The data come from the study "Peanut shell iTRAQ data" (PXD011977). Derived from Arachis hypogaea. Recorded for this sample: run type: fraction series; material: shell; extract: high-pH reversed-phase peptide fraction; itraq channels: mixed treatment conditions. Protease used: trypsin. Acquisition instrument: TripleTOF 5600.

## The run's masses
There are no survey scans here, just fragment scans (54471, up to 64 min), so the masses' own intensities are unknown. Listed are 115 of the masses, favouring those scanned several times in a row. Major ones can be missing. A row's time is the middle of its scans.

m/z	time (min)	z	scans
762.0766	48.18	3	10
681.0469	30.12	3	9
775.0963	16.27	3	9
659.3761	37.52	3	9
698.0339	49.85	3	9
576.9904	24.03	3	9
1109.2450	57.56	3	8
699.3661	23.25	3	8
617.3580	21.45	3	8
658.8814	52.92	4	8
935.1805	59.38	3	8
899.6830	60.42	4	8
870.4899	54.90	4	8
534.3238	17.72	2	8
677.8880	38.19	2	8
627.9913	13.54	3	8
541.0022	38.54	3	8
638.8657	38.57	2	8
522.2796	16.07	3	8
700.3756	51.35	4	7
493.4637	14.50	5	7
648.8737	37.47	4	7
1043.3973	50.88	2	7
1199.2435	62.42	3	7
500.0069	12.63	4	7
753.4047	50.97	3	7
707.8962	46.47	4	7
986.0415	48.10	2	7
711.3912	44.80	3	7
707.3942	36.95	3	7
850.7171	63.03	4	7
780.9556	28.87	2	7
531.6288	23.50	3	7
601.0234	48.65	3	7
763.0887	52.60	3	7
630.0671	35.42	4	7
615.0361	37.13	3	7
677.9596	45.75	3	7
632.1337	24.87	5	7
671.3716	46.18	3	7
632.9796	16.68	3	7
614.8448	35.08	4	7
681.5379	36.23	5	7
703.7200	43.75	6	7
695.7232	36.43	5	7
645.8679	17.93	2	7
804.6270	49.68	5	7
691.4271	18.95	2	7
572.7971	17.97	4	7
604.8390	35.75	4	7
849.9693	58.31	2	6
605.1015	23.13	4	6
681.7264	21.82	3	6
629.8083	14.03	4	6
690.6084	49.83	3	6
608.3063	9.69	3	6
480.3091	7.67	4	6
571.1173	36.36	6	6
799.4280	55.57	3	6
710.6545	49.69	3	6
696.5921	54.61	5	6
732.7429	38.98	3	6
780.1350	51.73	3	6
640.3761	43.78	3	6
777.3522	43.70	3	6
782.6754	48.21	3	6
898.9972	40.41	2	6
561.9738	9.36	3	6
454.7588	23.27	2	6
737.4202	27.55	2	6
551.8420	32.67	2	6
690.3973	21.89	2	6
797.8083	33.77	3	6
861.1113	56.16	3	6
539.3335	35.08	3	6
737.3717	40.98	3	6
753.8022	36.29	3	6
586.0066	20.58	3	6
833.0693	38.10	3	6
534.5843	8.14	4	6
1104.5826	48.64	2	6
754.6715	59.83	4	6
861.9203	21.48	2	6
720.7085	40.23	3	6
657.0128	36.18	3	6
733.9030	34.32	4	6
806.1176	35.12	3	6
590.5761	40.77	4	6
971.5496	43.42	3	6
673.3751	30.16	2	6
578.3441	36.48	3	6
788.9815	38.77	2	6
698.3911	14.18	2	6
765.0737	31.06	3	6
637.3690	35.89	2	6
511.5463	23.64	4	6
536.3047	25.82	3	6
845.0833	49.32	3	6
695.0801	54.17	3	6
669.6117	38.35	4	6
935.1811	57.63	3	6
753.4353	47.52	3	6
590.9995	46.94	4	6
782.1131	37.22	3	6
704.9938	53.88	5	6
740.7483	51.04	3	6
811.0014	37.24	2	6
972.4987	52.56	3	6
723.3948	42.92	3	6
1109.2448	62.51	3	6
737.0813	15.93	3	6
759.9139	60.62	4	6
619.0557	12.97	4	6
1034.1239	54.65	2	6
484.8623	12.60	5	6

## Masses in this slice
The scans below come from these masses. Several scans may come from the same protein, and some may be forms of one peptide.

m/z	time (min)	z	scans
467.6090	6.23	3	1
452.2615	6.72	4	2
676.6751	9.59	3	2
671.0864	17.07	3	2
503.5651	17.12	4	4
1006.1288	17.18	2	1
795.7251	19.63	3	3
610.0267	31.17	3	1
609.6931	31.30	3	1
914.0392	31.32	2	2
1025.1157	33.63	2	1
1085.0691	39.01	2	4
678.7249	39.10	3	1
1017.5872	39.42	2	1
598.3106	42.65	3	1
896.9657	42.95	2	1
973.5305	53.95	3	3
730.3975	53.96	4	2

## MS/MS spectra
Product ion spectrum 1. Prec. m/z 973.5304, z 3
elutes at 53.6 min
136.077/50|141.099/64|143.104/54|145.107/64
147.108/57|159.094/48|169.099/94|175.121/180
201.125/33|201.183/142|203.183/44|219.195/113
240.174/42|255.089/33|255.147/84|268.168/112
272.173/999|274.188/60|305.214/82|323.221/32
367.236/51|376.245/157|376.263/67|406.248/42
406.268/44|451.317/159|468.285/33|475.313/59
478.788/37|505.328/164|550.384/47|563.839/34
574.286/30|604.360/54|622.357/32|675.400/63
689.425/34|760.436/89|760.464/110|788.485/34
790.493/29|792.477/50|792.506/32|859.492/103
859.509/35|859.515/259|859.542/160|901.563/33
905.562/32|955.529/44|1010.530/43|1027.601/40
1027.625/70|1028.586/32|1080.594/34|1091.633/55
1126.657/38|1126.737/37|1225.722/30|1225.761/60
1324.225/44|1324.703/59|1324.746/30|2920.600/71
Interpreted peaks: imm(Y) 136.08; y1 175.12; y2-NH3 255.15; y2 272.17; whole tag 305.21; b1 376.25; b2 475.31; b3 604.36; b9++ 622.36; b4 675.40; y6 760.44; b5 788.49; b6 901.56; y8 1010.53; b9-H2O 1225.72; b21++ 1324.23
Peptide call: [+304.2054]-AVEALIEGRPNPEIDSYLIFDPR 99%
Source protein: SEC1 family transport protein SLY1 (Ahy_B03g062164, A0A444ZT86)

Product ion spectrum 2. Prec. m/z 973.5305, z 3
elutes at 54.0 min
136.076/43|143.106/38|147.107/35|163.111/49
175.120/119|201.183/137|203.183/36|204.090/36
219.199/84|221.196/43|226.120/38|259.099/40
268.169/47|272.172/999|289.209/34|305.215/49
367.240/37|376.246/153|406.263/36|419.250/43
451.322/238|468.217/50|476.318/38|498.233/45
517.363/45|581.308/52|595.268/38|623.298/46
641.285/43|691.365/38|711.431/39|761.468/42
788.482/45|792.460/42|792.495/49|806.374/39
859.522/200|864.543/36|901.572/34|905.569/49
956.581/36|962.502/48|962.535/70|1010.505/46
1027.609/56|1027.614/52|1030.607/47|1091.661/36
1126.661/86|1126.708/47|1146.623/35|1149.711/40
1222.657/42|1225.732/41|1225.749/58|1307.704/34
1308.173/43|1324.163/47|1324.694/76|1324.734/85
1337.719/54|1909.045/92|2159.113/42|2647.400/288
The same precursor as scan 1 and at about the same time. The peaks in common include scan 1's b1, b5, b6, y1 and y2.
Interpreted peaks: imm(Y) 136.08; y1 175.12; y2 272.17; whole tag 305.22; b1 376.25; b5 788.48; b6 901.57; b7 1030.61; b9-H2O 1225.73; b15 1909.05; b17 2159.11; b21 2647.40
Peptide call: [+304.2054]-AVEALIEGRPNPEIDSYLIFDPR 90%
Source protein: SEC1 family transport protein SLY1 (Ahy_B03g062164, A0A444ZT86)

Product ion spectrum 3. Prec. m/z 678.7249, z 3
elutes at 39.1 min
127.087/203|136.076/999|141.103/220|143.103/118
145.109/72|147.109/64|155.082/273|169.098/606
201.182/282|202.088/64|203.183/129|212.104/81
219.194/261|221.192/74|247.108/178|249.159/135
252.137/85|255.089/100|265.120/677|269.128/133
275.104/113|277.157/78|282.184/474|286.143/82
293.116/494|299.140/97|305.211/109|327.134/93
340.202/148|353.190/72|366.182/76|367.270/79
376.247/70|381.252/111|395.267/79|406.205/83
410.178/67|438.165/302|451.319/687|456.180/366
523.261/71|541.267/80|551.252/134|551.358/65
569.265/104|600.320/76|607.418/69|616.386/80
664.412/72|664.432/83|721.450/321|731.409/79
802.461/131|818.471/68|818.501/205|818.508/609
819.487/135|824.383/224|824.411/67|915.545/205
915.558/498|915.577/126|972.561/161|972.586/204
Interpreted peaks: int(GP-CO) 127.09; imm(Y) 136.08; int(PA-CO) 141.10; int(GP) 155.08; int(PA) 169.10; int(PGG) 212.10; int(YI-CO) 249.16; int(GPP) 252.14; a2 265.12; int(PGGG) 269.13; b2-H2O 275.10; int(YI) 277.16; int(LPA) 282.18; b2 293.12; int(YY-CO) 299.14; int(YY) 327.13; int(PAIV) 381.25; int(ILPA) 395.27; b3-H2O 438.17; y1 451.32; b3 456.18; a4 541.27; b4-H2O 551.25; b4 569.27; y3 607.42; y4 664.43; y5 721.45; y6 818.50; y7 915.56; y8 972.59
Peptide call: EYYILPAIVGPPGGGVK[+304.2054] 99%
Source protein: Uncharacterized protein (Ahy_B05g074262, A0A444YYD4)

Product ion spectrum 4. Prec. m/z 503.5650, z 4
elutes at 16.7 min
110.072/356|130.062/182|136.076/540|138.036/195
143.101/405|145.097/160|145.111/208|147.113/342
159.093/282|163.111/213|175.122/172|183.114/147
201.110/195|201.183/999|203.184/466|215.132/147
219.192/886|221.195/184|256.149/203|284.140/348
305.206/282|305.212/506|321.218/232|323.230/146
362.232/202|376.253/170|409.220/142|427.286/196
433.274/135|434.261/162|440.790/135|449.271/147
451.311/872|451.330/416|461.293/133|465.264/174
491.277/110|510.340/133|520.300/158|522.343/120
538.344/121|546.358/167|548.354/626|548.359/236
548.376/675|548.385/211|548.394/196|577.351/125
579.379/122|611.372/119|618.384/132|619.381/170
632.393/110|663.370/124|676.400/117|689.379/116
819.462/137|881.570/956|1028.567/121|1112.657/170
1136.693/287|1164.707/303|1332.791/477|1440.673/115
Interpreted peaks: imm(W) 159.09; whole tag 305.21; b1 362.23; b2 449.27; y1 451.31; y2 548.38; b6++ 632.39; b3 881.57; b5 1164.71; b7-H2O 1332.79
Peptide call: [+304.2054]-GSK[+304.2054]PWVSLPK[+304.2054] 99%
Source protein: 40S ribosomal protein S4 (Ahy_A09g042673, A0A445BGH5)

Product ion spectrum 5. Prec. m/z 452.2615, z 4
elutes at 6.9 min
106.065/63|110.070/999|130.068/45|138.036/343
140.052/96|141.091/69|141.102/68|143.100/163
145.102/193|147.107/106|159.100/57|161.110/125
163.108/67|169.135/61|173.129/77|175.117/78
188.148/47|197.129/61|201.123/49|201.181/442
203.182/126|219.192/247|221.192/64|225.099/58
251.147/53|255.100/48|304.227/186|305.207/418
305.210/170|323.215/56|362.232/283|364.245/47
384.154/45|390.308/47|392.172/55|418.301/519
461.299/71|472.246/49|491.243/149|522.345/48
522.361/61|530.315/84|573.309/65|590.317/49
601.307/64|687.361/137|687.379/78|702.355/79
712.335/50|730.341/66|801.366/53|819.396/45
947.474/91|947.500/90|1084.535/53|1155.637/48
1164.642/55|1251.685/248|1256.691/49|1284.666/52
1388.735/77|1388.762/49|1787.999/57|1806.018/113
Interpreted peaks: imm(H) 110.07; whole tag 305.21; a1 390.31; b1 418.30; y2 522.36; b7 1155.64; y7 1164.64; y8 1251.69; a8 1256.69; b8 1284.67; y9 1388.74; p 1806.02
Peptide call: [+304.2054]-LHSIRDEEAK[+304.2054] 95%
Source protein: 40S ribosomal protein S4 (Ahy_A09g042673, A0A445BGH5)

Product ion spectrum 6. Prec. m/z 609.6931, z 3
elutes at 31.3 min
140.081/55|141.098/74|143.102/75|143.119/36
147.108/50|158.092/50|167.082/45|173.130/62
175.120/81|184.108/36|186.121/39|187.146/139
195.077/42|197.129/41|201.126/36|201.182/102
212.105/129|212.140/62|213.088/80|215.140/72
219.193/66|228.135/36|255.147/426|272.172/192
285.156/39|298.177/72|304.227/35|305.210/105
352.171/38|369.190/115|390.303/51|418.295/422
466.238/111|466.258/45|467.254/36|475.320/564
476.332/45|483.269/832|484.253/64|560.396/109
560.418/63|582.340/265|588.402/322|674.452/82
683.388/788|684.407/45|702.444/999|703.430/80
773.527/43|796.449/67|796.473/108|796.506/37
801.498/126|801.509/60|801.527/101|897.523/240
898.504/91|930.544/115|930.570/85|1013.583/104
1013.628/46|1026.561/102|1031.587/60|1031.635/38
Interpreted peaks: y1-NH3 158.09; int(TV-CO) 173.13; y1 175.12; int(PN-CO) 184.11; int(TI-CO) 187.15; int(VP) 197.13; int(TV) 201.13; int(PN) 212.11; int(TI) 215.14; int(LN) 228.14; y2-NH3 255.15; y2 272.17; int(GLN) 285.16; int(TVP) 298.18; y3-NH3 369.19; a1 390.30; b1 418.30; y4-NH3 466.24; b2 475.32; y4 483.27; a3 560.42; y5 582.34; b3 588.40; a4 674.45; y6 683.39; b4 702.44; y7 796.47; b5 801.51; y8 897.52; b6 930.54; b7-H2O 1013.58; y9 1026.56; b7 1031.59
Peptide call: [+304.2054]-LGLNVETITVPNPR 99%
Source protein: UDP-sulfoquinovose synthase (SQD1, H9L6X4)

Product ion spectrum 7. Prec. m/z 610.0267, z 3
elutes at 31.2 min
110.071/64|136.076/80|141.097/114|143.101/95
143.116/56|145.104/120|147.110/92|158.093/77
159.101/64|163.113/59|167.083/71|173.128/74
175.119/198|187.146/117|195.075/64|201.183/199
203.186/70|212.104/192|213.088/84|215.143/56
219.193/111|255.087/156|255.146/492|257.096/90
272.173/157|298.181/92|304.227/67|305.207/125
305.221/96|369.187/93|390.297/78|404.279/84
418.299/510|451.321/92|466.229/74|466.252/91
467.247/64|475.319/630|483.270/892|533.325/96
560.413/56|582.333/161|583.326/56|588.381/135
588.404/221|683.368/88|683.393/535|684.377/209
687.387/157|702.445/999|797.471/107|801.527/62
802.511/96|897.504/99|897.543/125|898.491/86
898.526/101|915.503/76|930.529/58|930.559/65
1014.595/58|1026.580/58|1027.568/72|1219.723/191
Interpreted peaks: y1-NH3 158.09; y1 175.12; int(PN) 212.10; y2-NH3 255.15; y2 272.17; y3-NH3 369.19; a1 390.30; b1 418.30; b2 475.32; y4 483.27; a3 560.41; y5 582.33; b3 588.40; y6 683.39; b4 702.45; b5 801.53; b6 930.56; b7-NH3 1014.60
Peptide call: [+304.2054]-LGLNVETITVPNPR picked at isotope +1 99%
Source protein: UDP-sulfoquinovose synthase (SQD1, H9L6X4)

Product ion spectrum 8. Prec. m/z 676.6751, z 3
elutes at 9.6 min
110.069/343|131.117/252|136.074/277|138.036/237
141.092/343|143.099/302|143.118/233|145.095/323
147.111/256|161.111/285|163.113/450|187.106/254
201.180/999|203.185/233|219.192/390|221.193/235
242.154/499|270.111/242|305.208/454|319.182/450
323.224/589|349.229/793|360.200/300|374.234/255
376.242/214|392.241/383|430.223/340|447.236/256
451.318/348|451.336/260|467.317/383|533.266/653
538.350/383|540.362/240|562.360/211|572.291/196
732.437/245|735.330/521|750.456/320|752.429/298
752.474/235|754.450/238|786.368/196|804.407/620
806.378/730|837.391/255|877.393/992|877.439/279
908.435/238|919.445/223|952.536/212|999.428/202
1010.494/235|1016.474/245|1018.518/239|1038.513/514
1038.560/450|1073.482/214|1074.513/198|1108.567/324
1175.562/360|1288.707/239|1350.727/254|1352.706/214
Interpreted peaks: b1 392.24; y5 533.27; b3 562.36; y7 735.33; y8 806.38; y9 877.39
Peptide call: [+304.2054]-SLGTSSSGGIAASDAASER 80%
Source protein: Carbonic anhydrase (Ahy_B05g075757, A0A444Z1Z5), if the peptide is right

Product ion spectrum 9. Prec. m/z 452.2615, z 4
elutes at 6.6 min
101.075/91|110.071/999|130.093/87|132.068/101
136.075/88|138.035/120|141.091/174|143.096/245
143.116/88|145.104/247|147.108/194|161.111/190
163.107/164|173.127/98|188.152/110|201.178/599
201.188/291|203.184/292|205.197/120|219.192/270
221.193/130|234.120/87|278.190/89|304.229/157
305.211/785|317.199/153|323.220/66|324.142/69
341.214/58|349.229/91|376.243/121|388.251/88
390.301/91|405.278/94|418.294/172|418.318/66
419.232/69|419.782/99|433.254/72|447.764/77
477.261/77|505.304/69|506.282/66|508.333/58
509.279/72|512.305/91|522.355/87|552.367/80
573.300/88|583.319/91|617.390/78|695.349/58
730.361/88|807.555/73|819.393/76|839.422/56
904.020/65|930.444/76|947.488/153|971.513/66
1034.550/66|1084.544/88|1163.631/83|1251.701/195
Same precursor as scan 5 and at about the same time. Recurring here: scan 5's b1, y2 and y8.
Interpreted peaks: imm(H) 110.07; whole tag 305.21; y3-H2O++ 317.20; a1 390.30; b1 418.29; p-H2O++++ 447.76; y2 522.36; y6-NH3 1034.55; y8 1251.70
Peptide call: [+304.2054]-LHSIRDEEAK[+304.2054] 90%
Source protein: 40S ribosomal protein S4 (Ahy_A09g042673, A0A445BGH5)

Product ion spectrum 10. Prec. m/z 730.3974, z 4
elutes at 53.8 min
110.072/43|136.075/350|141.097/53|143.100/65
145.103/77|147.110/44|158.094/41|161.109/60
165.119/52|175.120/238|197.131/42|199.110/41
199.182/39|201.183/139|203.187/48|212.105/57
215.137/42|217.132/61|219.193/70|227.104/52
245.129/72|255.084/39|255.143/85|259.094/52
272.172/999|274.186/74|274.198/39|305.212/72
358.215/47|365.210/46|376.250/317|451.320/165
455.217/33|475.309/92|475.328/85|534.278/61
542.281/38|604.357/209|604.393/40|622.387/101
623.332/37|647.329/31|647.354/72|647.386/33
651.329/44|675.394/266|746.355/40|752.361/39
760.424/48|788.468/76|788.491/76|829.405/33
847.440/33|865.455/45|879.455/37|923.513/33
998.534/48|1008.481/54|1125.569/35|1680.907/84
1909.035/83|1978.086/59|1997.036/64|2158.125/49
Same neutral mass as scan 1, at another charge and at about the same time. The peaks in common include that scan's b1, b2, b3, b4, b5, y1, y2 and y6.
Interpreted peaks: imm(Y) 136.08; y1-NH3 158.09; y1 175.12; int(PE-CO) 199.11; int(PN) 212.11; int(PE) 227.10; y2-NH3 255.14; y2 272.17; whole tag 305.21; b1 376.25; int(PEID) 455.22; b2 475.31; y4 534.28; b3 604.36; y5 647.35; b4 675.39; y6 760.42; b5 788.49; y14-H2O++ 829.41; y7 923.51; b16++ 998.53; y9 1125.57; b13 1680.91; b15 1909.04; b16-H2O 1978.09
Peptide call: [+304.2054]-AVEALIEGRPNPEIDSYLIFDPR 99%
Source protein: SEC1 family transport protein SLY1 (Ahy_B03g062164, A0A444ZT86)

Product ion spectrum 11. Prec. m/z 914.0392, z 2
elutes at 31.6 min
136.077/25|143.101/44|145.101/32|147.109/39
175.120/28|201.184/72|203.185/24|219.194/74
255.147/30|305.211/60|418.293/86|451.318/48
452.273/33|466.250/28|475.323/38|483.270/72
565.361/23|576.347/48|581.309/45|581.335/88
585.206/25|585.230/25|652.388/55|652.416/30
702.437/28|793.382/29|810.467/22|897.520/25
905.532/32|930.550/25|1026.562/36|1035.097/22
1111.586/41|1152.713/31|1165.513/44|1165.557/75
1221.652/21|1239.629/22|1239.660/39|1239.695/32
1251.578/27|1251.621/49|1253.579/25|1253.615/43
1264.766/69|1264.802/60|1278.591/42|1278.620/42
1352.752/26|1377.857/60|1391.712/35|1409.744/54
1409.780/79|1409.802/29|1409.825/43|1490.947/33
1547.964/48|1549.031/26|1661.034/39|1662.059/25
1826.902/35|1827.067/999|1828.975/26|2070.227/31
Same neutral mass as scan 6, in a different charge state and at about the same time. The peaks in common include that scan's b1, b2, b4, b6, y1, y4, y8 and y9.
Interpreted peaks: y1 175.12; y2-NH3 255.15; whole tag 305.21; b1 418.29; b2 475.32; y4 483.27; b4 702.44; y8 897.52; p-NH3++ 905.53; b6 930.55; y9 1026.56; y11-H2O 1221.65; y11 1239.66; y12 1352.75; y13 1409.78; p 1827.07
Peptide call: [+304.2054]-LGLNVETITVPNPR 99%
Source protein: UDP-sulfoquinovose synthase (SQD1, H9L6X4)

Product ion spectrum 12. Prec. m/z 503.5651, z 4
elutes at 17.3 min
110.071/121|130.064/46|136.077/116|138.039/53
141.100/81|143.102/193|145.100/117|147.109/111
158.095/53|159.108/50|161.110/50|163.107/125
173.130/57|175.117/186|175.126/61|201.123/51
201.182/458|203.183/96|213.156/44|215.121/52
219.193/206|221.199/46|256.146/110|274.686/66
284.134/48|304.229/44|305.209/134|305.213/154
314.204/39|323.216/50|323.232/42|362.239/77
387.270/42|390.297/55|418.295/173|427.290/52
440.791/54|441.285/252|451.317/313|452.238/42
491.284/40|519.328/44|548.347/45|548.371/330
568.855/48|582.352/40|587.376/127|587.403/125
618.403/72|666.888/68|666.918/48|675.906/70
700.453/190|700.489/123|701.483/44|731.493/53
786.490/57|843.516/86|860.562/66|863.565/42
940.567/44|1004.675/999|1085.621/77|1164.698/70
Same precursor as scan 4. Recurring here: that scan's b1, b5, y1 and y2.
Interpreted peaks: y2++ 274.69; whole tag 305.21; b1 362.24; b3++ 441.29; y1 451.32; y2 548.37; b7-H2O++ 666.89; b7++ 675.91; b3-H2O 863.57; b5 1164.70
Peptide call: [+304.2054]-GSK[+304.2054]PWVSLPK[+304.2054] 99%
Source protein: 40S ribosomal protein S4 (Ahy_A09g042673, A0A445BGH5)

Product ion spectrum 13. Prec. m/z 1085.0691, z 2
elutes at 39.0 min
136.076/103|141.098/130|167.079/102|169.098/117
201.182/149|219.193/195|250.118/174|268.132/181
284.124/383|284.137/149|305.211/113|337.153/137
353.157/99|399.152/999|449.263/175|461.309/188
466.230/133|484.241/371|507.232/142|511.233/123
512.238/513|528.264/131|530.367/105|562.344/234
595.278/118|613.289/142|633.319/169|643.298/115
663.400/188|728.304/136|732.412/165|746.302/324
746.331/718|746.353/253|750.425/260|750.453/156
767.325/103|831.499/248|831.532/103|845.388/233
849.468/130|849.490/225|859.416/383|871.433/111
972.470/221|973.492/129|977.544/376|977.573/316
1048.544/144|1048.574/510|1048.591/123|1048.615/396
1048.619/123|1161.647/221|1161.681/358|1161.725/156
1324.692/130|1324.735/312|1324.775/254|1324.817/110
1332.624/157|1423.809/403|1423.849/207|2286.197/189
Interpreted peaks: none made
Peptide call: no reliable match

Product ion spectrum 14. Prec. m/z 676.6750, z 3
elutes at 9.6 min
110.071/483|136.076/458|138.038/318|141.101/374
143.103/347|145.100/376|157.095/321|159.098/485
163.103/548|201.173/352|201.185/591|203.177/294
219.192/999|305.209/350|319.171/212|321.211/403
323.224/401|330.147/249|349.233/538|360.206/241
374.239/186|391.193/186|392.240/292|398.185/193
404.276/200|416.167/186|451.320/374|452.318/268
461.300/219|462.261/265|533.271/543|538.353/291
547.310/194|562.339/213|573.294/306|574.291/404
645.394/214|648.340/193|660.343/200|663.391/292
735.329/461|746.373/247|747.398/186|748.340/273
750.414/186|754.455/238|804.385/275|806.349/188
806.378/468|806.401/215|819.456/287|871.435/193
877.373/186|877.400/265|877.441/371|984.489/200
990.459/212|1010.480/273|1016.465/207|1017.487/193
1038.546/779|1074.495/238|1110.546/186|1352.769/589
Interpreted peaks: y3 391.19; b1 392.24; y5 533.27; b4-H2O 645.39; b4 663.39; y7 735.33; y8 806.38; b6-H2O 819.46; y9 877.40; b9 1038.55
Peptide call: [+304.2054]-SLGTSSSGGIAASDAASER 90%
Source protein: Carbonic anhydrase (Ahy_B05g075757, A0A444Z1Z5)

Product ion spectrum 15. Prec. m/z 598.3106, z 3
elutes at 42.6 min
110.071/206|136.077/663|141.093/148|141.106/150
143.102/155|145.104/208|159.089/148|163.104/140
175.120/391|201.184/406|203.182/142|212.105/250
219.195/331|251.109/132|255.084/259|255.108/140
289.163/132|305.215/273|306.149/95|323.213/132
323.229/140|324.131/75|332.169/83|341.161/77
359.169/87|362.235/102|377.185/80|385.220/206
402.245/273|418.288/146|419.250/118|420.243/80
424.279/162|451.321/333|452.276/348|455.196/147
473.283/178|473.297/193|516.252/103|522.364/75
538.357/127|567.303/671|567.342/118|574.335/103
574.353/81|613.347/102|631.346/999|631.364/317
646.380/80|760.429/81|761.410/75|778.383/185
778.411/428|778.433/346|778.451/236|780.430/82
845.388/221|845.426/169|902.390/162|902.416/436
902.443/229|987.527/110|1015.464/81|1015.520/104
Interpreted peaks: imm(Y) 136.08; y1 175.12; y2 289.16; y3-NH3 385.22; y3 402.25; a1 424.28; b1 452.28; y4 473.28; b2 567.30; y5 574.34; y6-H2O 613.35; y6 631.35; y7 778.41; b4 845.39; b5 902.42; b6 1015.52
Peptide call: [+304.2054]-FDYDGIFGTALNR 99%
Source protein: UDP-sulfoquinovose synthase (SQD1, H9L6X4)

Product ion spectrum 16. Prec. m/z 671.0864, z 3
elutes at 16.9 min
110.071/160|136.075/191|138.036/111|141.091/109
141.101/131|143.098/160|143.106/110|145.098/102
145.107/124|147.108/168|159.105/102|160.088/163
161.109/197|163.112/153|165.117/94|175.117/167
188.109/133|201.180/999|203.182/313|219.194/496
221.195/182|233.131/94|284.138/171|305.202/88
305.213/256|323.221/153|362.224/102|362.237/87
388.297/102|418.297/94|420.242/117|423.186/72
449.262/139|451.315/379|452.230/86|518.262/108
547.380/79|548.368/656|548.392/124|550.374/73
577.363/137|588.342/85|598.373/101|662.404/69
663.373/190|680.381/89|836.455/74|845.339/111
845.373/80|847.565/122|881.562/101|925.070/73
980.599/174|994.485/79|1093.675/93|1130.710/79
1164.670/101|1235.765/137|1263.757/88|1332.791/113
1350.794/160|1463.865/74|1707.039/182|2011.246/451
The same neutral mass as scan 12, in a different charge state and at about the same time. Shared peaks include scan 12's b1, y1 and y2.
Interpreted peaks: whole tag 305.21; b1 362.24; b2 449.26; y1 451.32; y2 548.37; y5 847.57; b3 881.56; b5 1164.67; a6 1235.77; b6 1263.76; b7-H2O 1332.79; b7 1350.79; b8 1463.87; p 2011.25
Peptide call: [+304.2054]-GSK[+304.2054]PWVSLPK[+304.2054] 99%
Source protein: 40S ribosomal protein S4 (Ahy_A09g042673, A0A445BGH5)

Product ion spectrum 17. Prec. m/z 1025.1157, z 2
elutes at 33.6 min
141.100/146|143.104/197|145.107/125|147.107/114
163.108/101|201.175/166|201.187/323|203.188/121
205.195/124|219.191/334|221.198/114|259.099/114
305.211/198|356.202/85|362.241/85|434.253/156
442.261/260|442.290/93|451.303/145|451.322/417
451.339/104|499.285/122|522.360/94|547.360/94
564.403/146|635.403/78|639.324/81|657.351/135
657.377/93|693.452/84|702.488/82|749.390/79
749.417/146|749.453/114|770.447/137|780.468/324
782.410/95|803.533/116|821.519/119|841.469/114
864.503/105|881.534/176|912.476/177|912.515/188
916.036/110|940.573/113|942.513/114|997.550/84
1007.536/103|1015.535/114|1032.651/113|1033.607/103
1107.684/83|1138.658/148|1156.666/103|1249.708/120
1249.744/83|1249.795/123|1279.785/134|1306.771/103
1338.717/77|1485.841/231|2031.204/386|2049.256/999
Interpreted peaks: whole tag 305.21; y1 451.32; y2 564.40; b3 657.35; y3 693.45; b4 770.45; y4 780.47; b5 841.47; b6 942.51; y7 1107.68; b8-H2O 1138.66; b8 1156.67; y9 1279.79; b11 1485.84
Peptide call: [+304.2054]-HTNIATTLLSEIK[+304.2054] 99%
Source protein: SEC1 family transport protein SLY1 (Ahy_B03g062164, A0A444ZT86)

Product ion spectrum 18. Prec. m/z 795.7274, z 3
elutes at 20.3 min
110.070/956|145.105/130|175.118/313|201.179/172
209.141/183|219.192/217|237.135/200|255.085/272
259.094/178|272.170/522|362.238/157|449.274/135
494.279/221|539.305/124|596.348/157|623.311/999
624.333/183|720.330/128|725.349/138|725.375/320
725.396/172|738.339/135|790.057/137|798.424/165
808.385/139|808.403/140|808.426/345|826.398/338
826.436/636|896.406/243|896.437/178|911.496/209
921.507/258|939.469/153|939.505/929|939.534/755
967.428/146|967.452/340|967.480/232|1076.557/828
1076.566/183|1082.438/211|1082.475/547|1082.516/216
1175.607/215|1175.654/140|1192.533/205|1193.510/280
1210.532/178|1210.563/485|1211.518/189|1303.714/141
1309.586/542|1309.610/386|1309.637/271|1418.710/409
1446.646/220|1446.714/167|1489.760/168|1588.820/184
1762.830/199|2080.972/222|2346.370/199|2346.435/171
Interpreted peaks: imm(H) 110.07; y1 175.12; int(HV-CO) 209.14; int(HV) 237.14; b1 362.24; b2 449.27; y4 494.28; y5 623.31; y6-H2O 720.33; b4 725.38; y6 738.34; p-NH3+++ 790.06; a5 798.42; b5-H2O 808.40; b5 826.44; y8 896.41; b6-H2O 921.51; b6 939.51; y9 967.45; b7 1076.57; y10 1082.48; b8 1175.65; y11-H2O 1192.53; y11-NH3 1193.51; y11 1210.53; b9 1303.71; y12 1309.61; b10 1418.71; y13 1446.65; b11 1489.76; b14 1762.83
Peptide call: [+304.2054]-GSFETIHVQDATGN[+0.9840]EFATR 99%
Source protein: 40S ribosomal protein S4 (Ahy_A09g042673, A0A445BGH5)

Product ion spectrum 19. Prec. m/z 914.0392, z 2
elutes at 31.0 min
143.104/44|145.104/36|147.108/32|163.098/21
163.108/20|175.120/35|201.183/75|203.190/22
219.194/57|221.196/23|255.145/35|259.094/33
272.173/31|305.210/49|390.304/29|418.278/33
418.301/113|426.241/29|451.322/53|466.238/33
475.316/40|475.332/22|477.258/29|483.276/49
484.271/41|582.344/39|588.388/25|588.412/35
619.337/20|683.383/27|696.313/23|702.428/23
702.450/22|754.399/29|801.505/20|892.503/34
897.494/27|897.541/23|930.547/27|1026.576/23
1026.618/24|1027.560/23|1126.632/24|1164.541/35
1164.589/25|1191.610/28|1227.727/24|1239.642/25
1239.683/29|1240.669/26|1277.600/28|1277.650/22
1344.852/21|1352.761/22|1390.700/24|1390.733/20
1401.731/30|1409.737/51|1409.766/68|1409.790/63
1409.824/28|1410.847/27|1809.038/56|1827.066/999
Same precursor as scan 11. Recurring here: that scan's b4, b6, y1, y4, y9, y11, y12 and y13.
Interpreted peaks: y1 175.12; y2-NH3 255.15; y2 272.17; a1 390.30; b1 418.30; y4-NH3 466.24; b2 475.32; y4 483.28; y5 582.34; b3 588.41; y6 683.38; b4 702.45; b5 801.51; b6 930.55; y9 1026.58; b9-H2O 1227.73; y11 1239.68; y12 1352.76; y13 1409.77; p 1827.07
Peptide call: [+304.2054]-LGLNVETITVPNPR 99%
Source protein: UDP-sulfoquinovose synthase (SQD1, H9L6X4)

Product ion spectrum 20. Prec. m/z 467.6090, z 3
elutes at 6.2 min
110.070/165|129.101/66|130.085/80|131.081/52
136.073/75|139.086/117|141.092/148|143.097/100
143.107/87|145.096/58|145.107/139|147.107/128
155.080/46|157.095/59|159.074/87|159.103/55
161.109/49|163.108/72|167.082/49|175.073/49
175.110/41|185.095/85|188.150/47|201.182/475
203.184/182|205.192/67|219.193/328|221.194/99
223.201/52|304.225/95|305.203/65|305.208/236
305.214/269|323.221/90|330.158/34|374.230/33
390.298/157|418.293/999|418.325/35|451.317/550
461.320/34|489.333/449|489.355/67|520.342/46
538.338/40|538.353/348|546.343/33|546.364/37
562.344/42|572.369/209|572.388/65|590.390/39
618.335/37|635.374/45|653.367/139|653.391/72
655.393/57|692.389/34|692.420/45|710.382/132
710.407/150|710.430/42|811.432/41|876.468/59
Interpreted peaks: int(TG-CO) 131.08; int(TG) 159.07; whole tag 305.21; a1 390.30; b1 418.29; y1 451.32; b2 489.33; y2-H2O 520.34; y2 538.35; b3-H2O 572.37; b3 590.39; y3-H2O 635.37; y3 653.37; y4-H2O 692.39; y4 710.41; y5 811.43
Peptide call: [+304.2054]-LATTGN[+0.9840]SK[+304.2054] 95%
Source protein: Uncharacterized protein (Ahy_B05g074262, A0A444YYD4)

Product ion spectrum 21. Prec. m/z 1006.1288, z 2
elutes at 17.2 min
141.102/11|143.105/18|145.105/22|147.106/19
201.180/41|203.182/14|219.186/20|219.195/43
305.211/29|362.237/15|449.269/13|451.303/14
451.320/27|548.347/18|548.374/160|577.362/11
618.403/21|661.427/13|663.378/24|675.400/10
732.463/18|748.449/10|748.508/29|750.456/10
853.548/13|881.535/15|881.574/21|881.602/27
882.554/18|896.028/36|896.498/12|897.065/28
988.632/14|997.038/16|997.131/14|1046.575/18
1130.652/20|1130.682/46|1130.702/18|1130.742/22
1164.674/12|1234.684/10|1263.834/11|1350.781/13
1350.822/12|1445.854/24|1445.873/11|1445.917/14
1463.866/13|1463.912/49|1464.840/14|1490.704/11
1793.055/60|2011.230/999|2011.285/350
The same neutral mass as scan 16, at another charge and at about the same time. Shared peaks include scan 16's b1, b2, b3, b7, b8, y1 and y2.
Interpreted peaks: b1 362.24; b2 449.27; y1 451.32; y2 548.37; b8++ 732.46; b3 881.57; p-H2O++ 997.13; y7 1130.68; b7 1350.78; b8-H2O 1445.87; b8 1463.87
Peptide call: [+304.2054]-GSK[+304.2054]PWVSLPK[+304.2054] 90%
Source protein: 40S ribosomal protein S4 (Ahy_A09g042673, A0A445BGH5)

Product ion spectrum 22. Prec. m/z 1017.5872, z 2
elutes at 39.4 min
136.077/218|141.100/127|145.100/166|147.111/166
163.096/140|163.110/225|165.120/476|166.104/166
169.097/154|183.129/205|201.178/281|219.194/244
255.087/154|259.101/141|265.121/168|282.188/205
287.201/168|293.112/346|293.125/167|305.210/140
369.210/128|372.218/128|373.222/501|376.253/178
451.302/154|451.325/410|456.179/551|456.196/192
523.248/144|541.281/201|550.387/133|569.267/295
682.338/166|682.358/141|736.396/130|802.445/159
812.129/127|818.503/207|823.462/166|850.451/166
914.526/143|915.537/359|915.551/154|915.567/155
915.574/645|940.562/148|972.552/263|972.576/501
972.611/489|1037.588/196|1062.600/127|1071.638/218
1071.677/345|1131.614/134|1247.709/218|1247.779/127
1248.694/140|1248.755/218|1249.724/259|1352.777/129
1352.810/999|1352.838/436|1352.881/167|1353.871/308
The same neutral mass as scan 3, at another charge and at about the same time. Recurring here: scan 3's b2, b3, b4, y1, y6, y7 and y8.
Interpreted peaks: imm(Y) 136.08; a2 265.12; b2 293.11; whole tag 305.21; y1 451.33; b3 456.18; y2 550.39; b4 569.27; b5 682.34; y6 818.50; b7 850.45; y7 915.55; y8 972.58; b9 1062.60; y9 1071.64; y12 1352.81
Peptide call: EYYILPAIVGPPGGGVK[+304.2054] 98%
Source protein: Uncharacterized protein (Ahy_B05g074262, A0A444YYD4)

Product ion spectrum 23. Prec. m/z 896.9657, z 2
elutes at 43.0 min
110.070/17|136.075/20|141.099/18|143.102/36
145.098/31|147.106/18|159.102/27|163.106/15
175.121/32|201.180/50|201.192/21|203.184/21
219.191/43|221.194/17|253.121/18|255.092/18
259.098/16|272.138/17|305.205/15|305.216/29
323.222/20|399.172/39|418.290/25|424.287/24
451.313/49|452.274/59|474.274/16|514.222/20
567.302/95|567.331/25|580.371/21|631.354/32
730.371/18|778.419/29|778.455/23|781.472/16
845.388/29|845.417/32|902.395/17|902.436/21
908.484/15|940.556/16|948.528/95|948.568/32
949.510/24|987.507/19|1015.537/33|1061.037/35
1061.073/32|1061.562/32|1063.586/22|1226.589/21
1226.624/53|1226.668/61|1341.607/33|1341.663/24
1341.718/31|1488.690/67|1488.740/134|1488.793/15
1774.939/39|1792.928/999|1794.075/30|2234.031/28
The same neutral mass as scan 15, in a different charge state and at about the same time. The peaks in common include scan 15's b1, b2, b4, b5, y1, y6 and y7.
Interpreted peaks: imm(Y) 136.08; y1 175.12; y2-NH3 272.14; a1 424.29; b1 452.27; b2 567.30; y6 631.35; b3 730.37; y7 778.42; b4 845.39; b5 902.44; y9 948.53; y11 1226.62; y12 1341.66; p 1792.93
Peptide call: [+304.2054]-FDYDGIFGTALNR 99%
Source protein: UDP-sulfoquinovose synthase (SQD1, H9L6X4)

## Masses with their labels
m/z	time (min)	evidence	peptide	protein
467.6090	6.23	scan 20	[+304.2054]-LATTGN[+0.9840]SK[+304.2054]	Uncharacterized protein (A0A444YYD4)
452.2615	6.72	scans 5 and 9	[+304.2054]-LHSIRDEEAK[+304.2054]	40S ribosomal protein S4 (A0A445BGH5)
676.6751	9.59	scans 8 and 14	[+304.2054]-SLGTSSSGGIAASDAASER	Carbonic anhydrase (A0A444Z1Z5)
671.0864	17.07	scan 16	[+304.2054]-GSK[+304.2054]PWVSLPK[+304.2054]	40S ribosomal protein S4 (A0A445BGH5)
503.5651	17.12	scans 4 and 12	[+304.2054]-GSK[+304.2054]PWVSLPK[+304.2054]	40S ribosomal protein S4 (A0A445BGH5)
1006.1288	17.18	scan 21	[+304.2054]-GSK[+304.2054]PWVSLPK[+304.2054]	40S ribosomal protein S4 (A0A445BGH5)
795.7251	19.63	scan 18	[+304.2054]-GSFETIHVQDATGN[+0.9840]EFATR	40S ribosomal protein S4 (A0A445BGH5)
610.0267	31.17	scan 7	[+304.2054]-LGLNVETITVPNPR picked at isotope +1	SQD1
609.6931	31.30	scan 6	[+304.2054]-LGLNVETITVPNPR	SQD1
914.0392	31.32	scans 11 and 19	[+304.2054]-LGLNVETITVPNPR	SQD1
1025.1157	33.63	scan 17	[+304.2054]-HTNIATTLLSEIK[+304.2054]	SEC1 family transport protein SLY1 (A0A444ZT86)
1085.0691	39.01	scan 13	unlabelled	-
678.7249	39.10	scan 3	EYYILPAIVGPPGGGVK[+304.2054]	Uncharacterized protein (A0A444YYD4)
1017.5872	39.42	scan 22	EYYILPAIVGPPGGGVK[+304.2054]	Uncharacterized protein (A0A444YYD4)
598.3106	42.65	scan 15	[+304.2054]-FDYDGIFGTALNR	SQD1
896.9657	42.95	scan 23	[+304.2054]-FDYDGIFGTALNR	SQD1
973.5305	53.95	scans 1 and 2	[+304.2054]-AVEALIEGRPNPEIDSYLIFDPR	SEC1 family transport protein SLY1 (A0A444ZT86)
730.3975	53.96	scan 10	[+304.2054]-AVEALIEGRPNPEIDSYLIFDPR	SEC1 family transport protein SLY1 (A0A444ZT86)

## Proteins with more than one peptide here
- Scans 1, 2, 10 and 17: 2 peptides of SEC1 family transport protein SLY1 (Ahy_B03g062164, A0A444ZT86). These scans cover residues 371-383 and 514-536 of its 621 residues.
- Scans 3, 20 and 22: 2 peptides of Uncharacterized protein (Ahy_B05g074262, A0A444YYD4). These scans cover residues 35-59 of its 359 residues.
- Scans 4, 5, 9, 12, 16, 18 and 21: 3 peptides of 40S ribosomal protein S4 (Ahy_A09g042673, A0A445BGH5). These scans cover residues 111-120, 203-221 and 231-240 of its 264 residues.
- Scans 6, 7, 11, 15, 19 and 23: 2 peptides of UDP-sulfoquinovose synthase (SQD1, H9L6X4). These scans cover residues 312-324 and 396-409 of its 476 residues.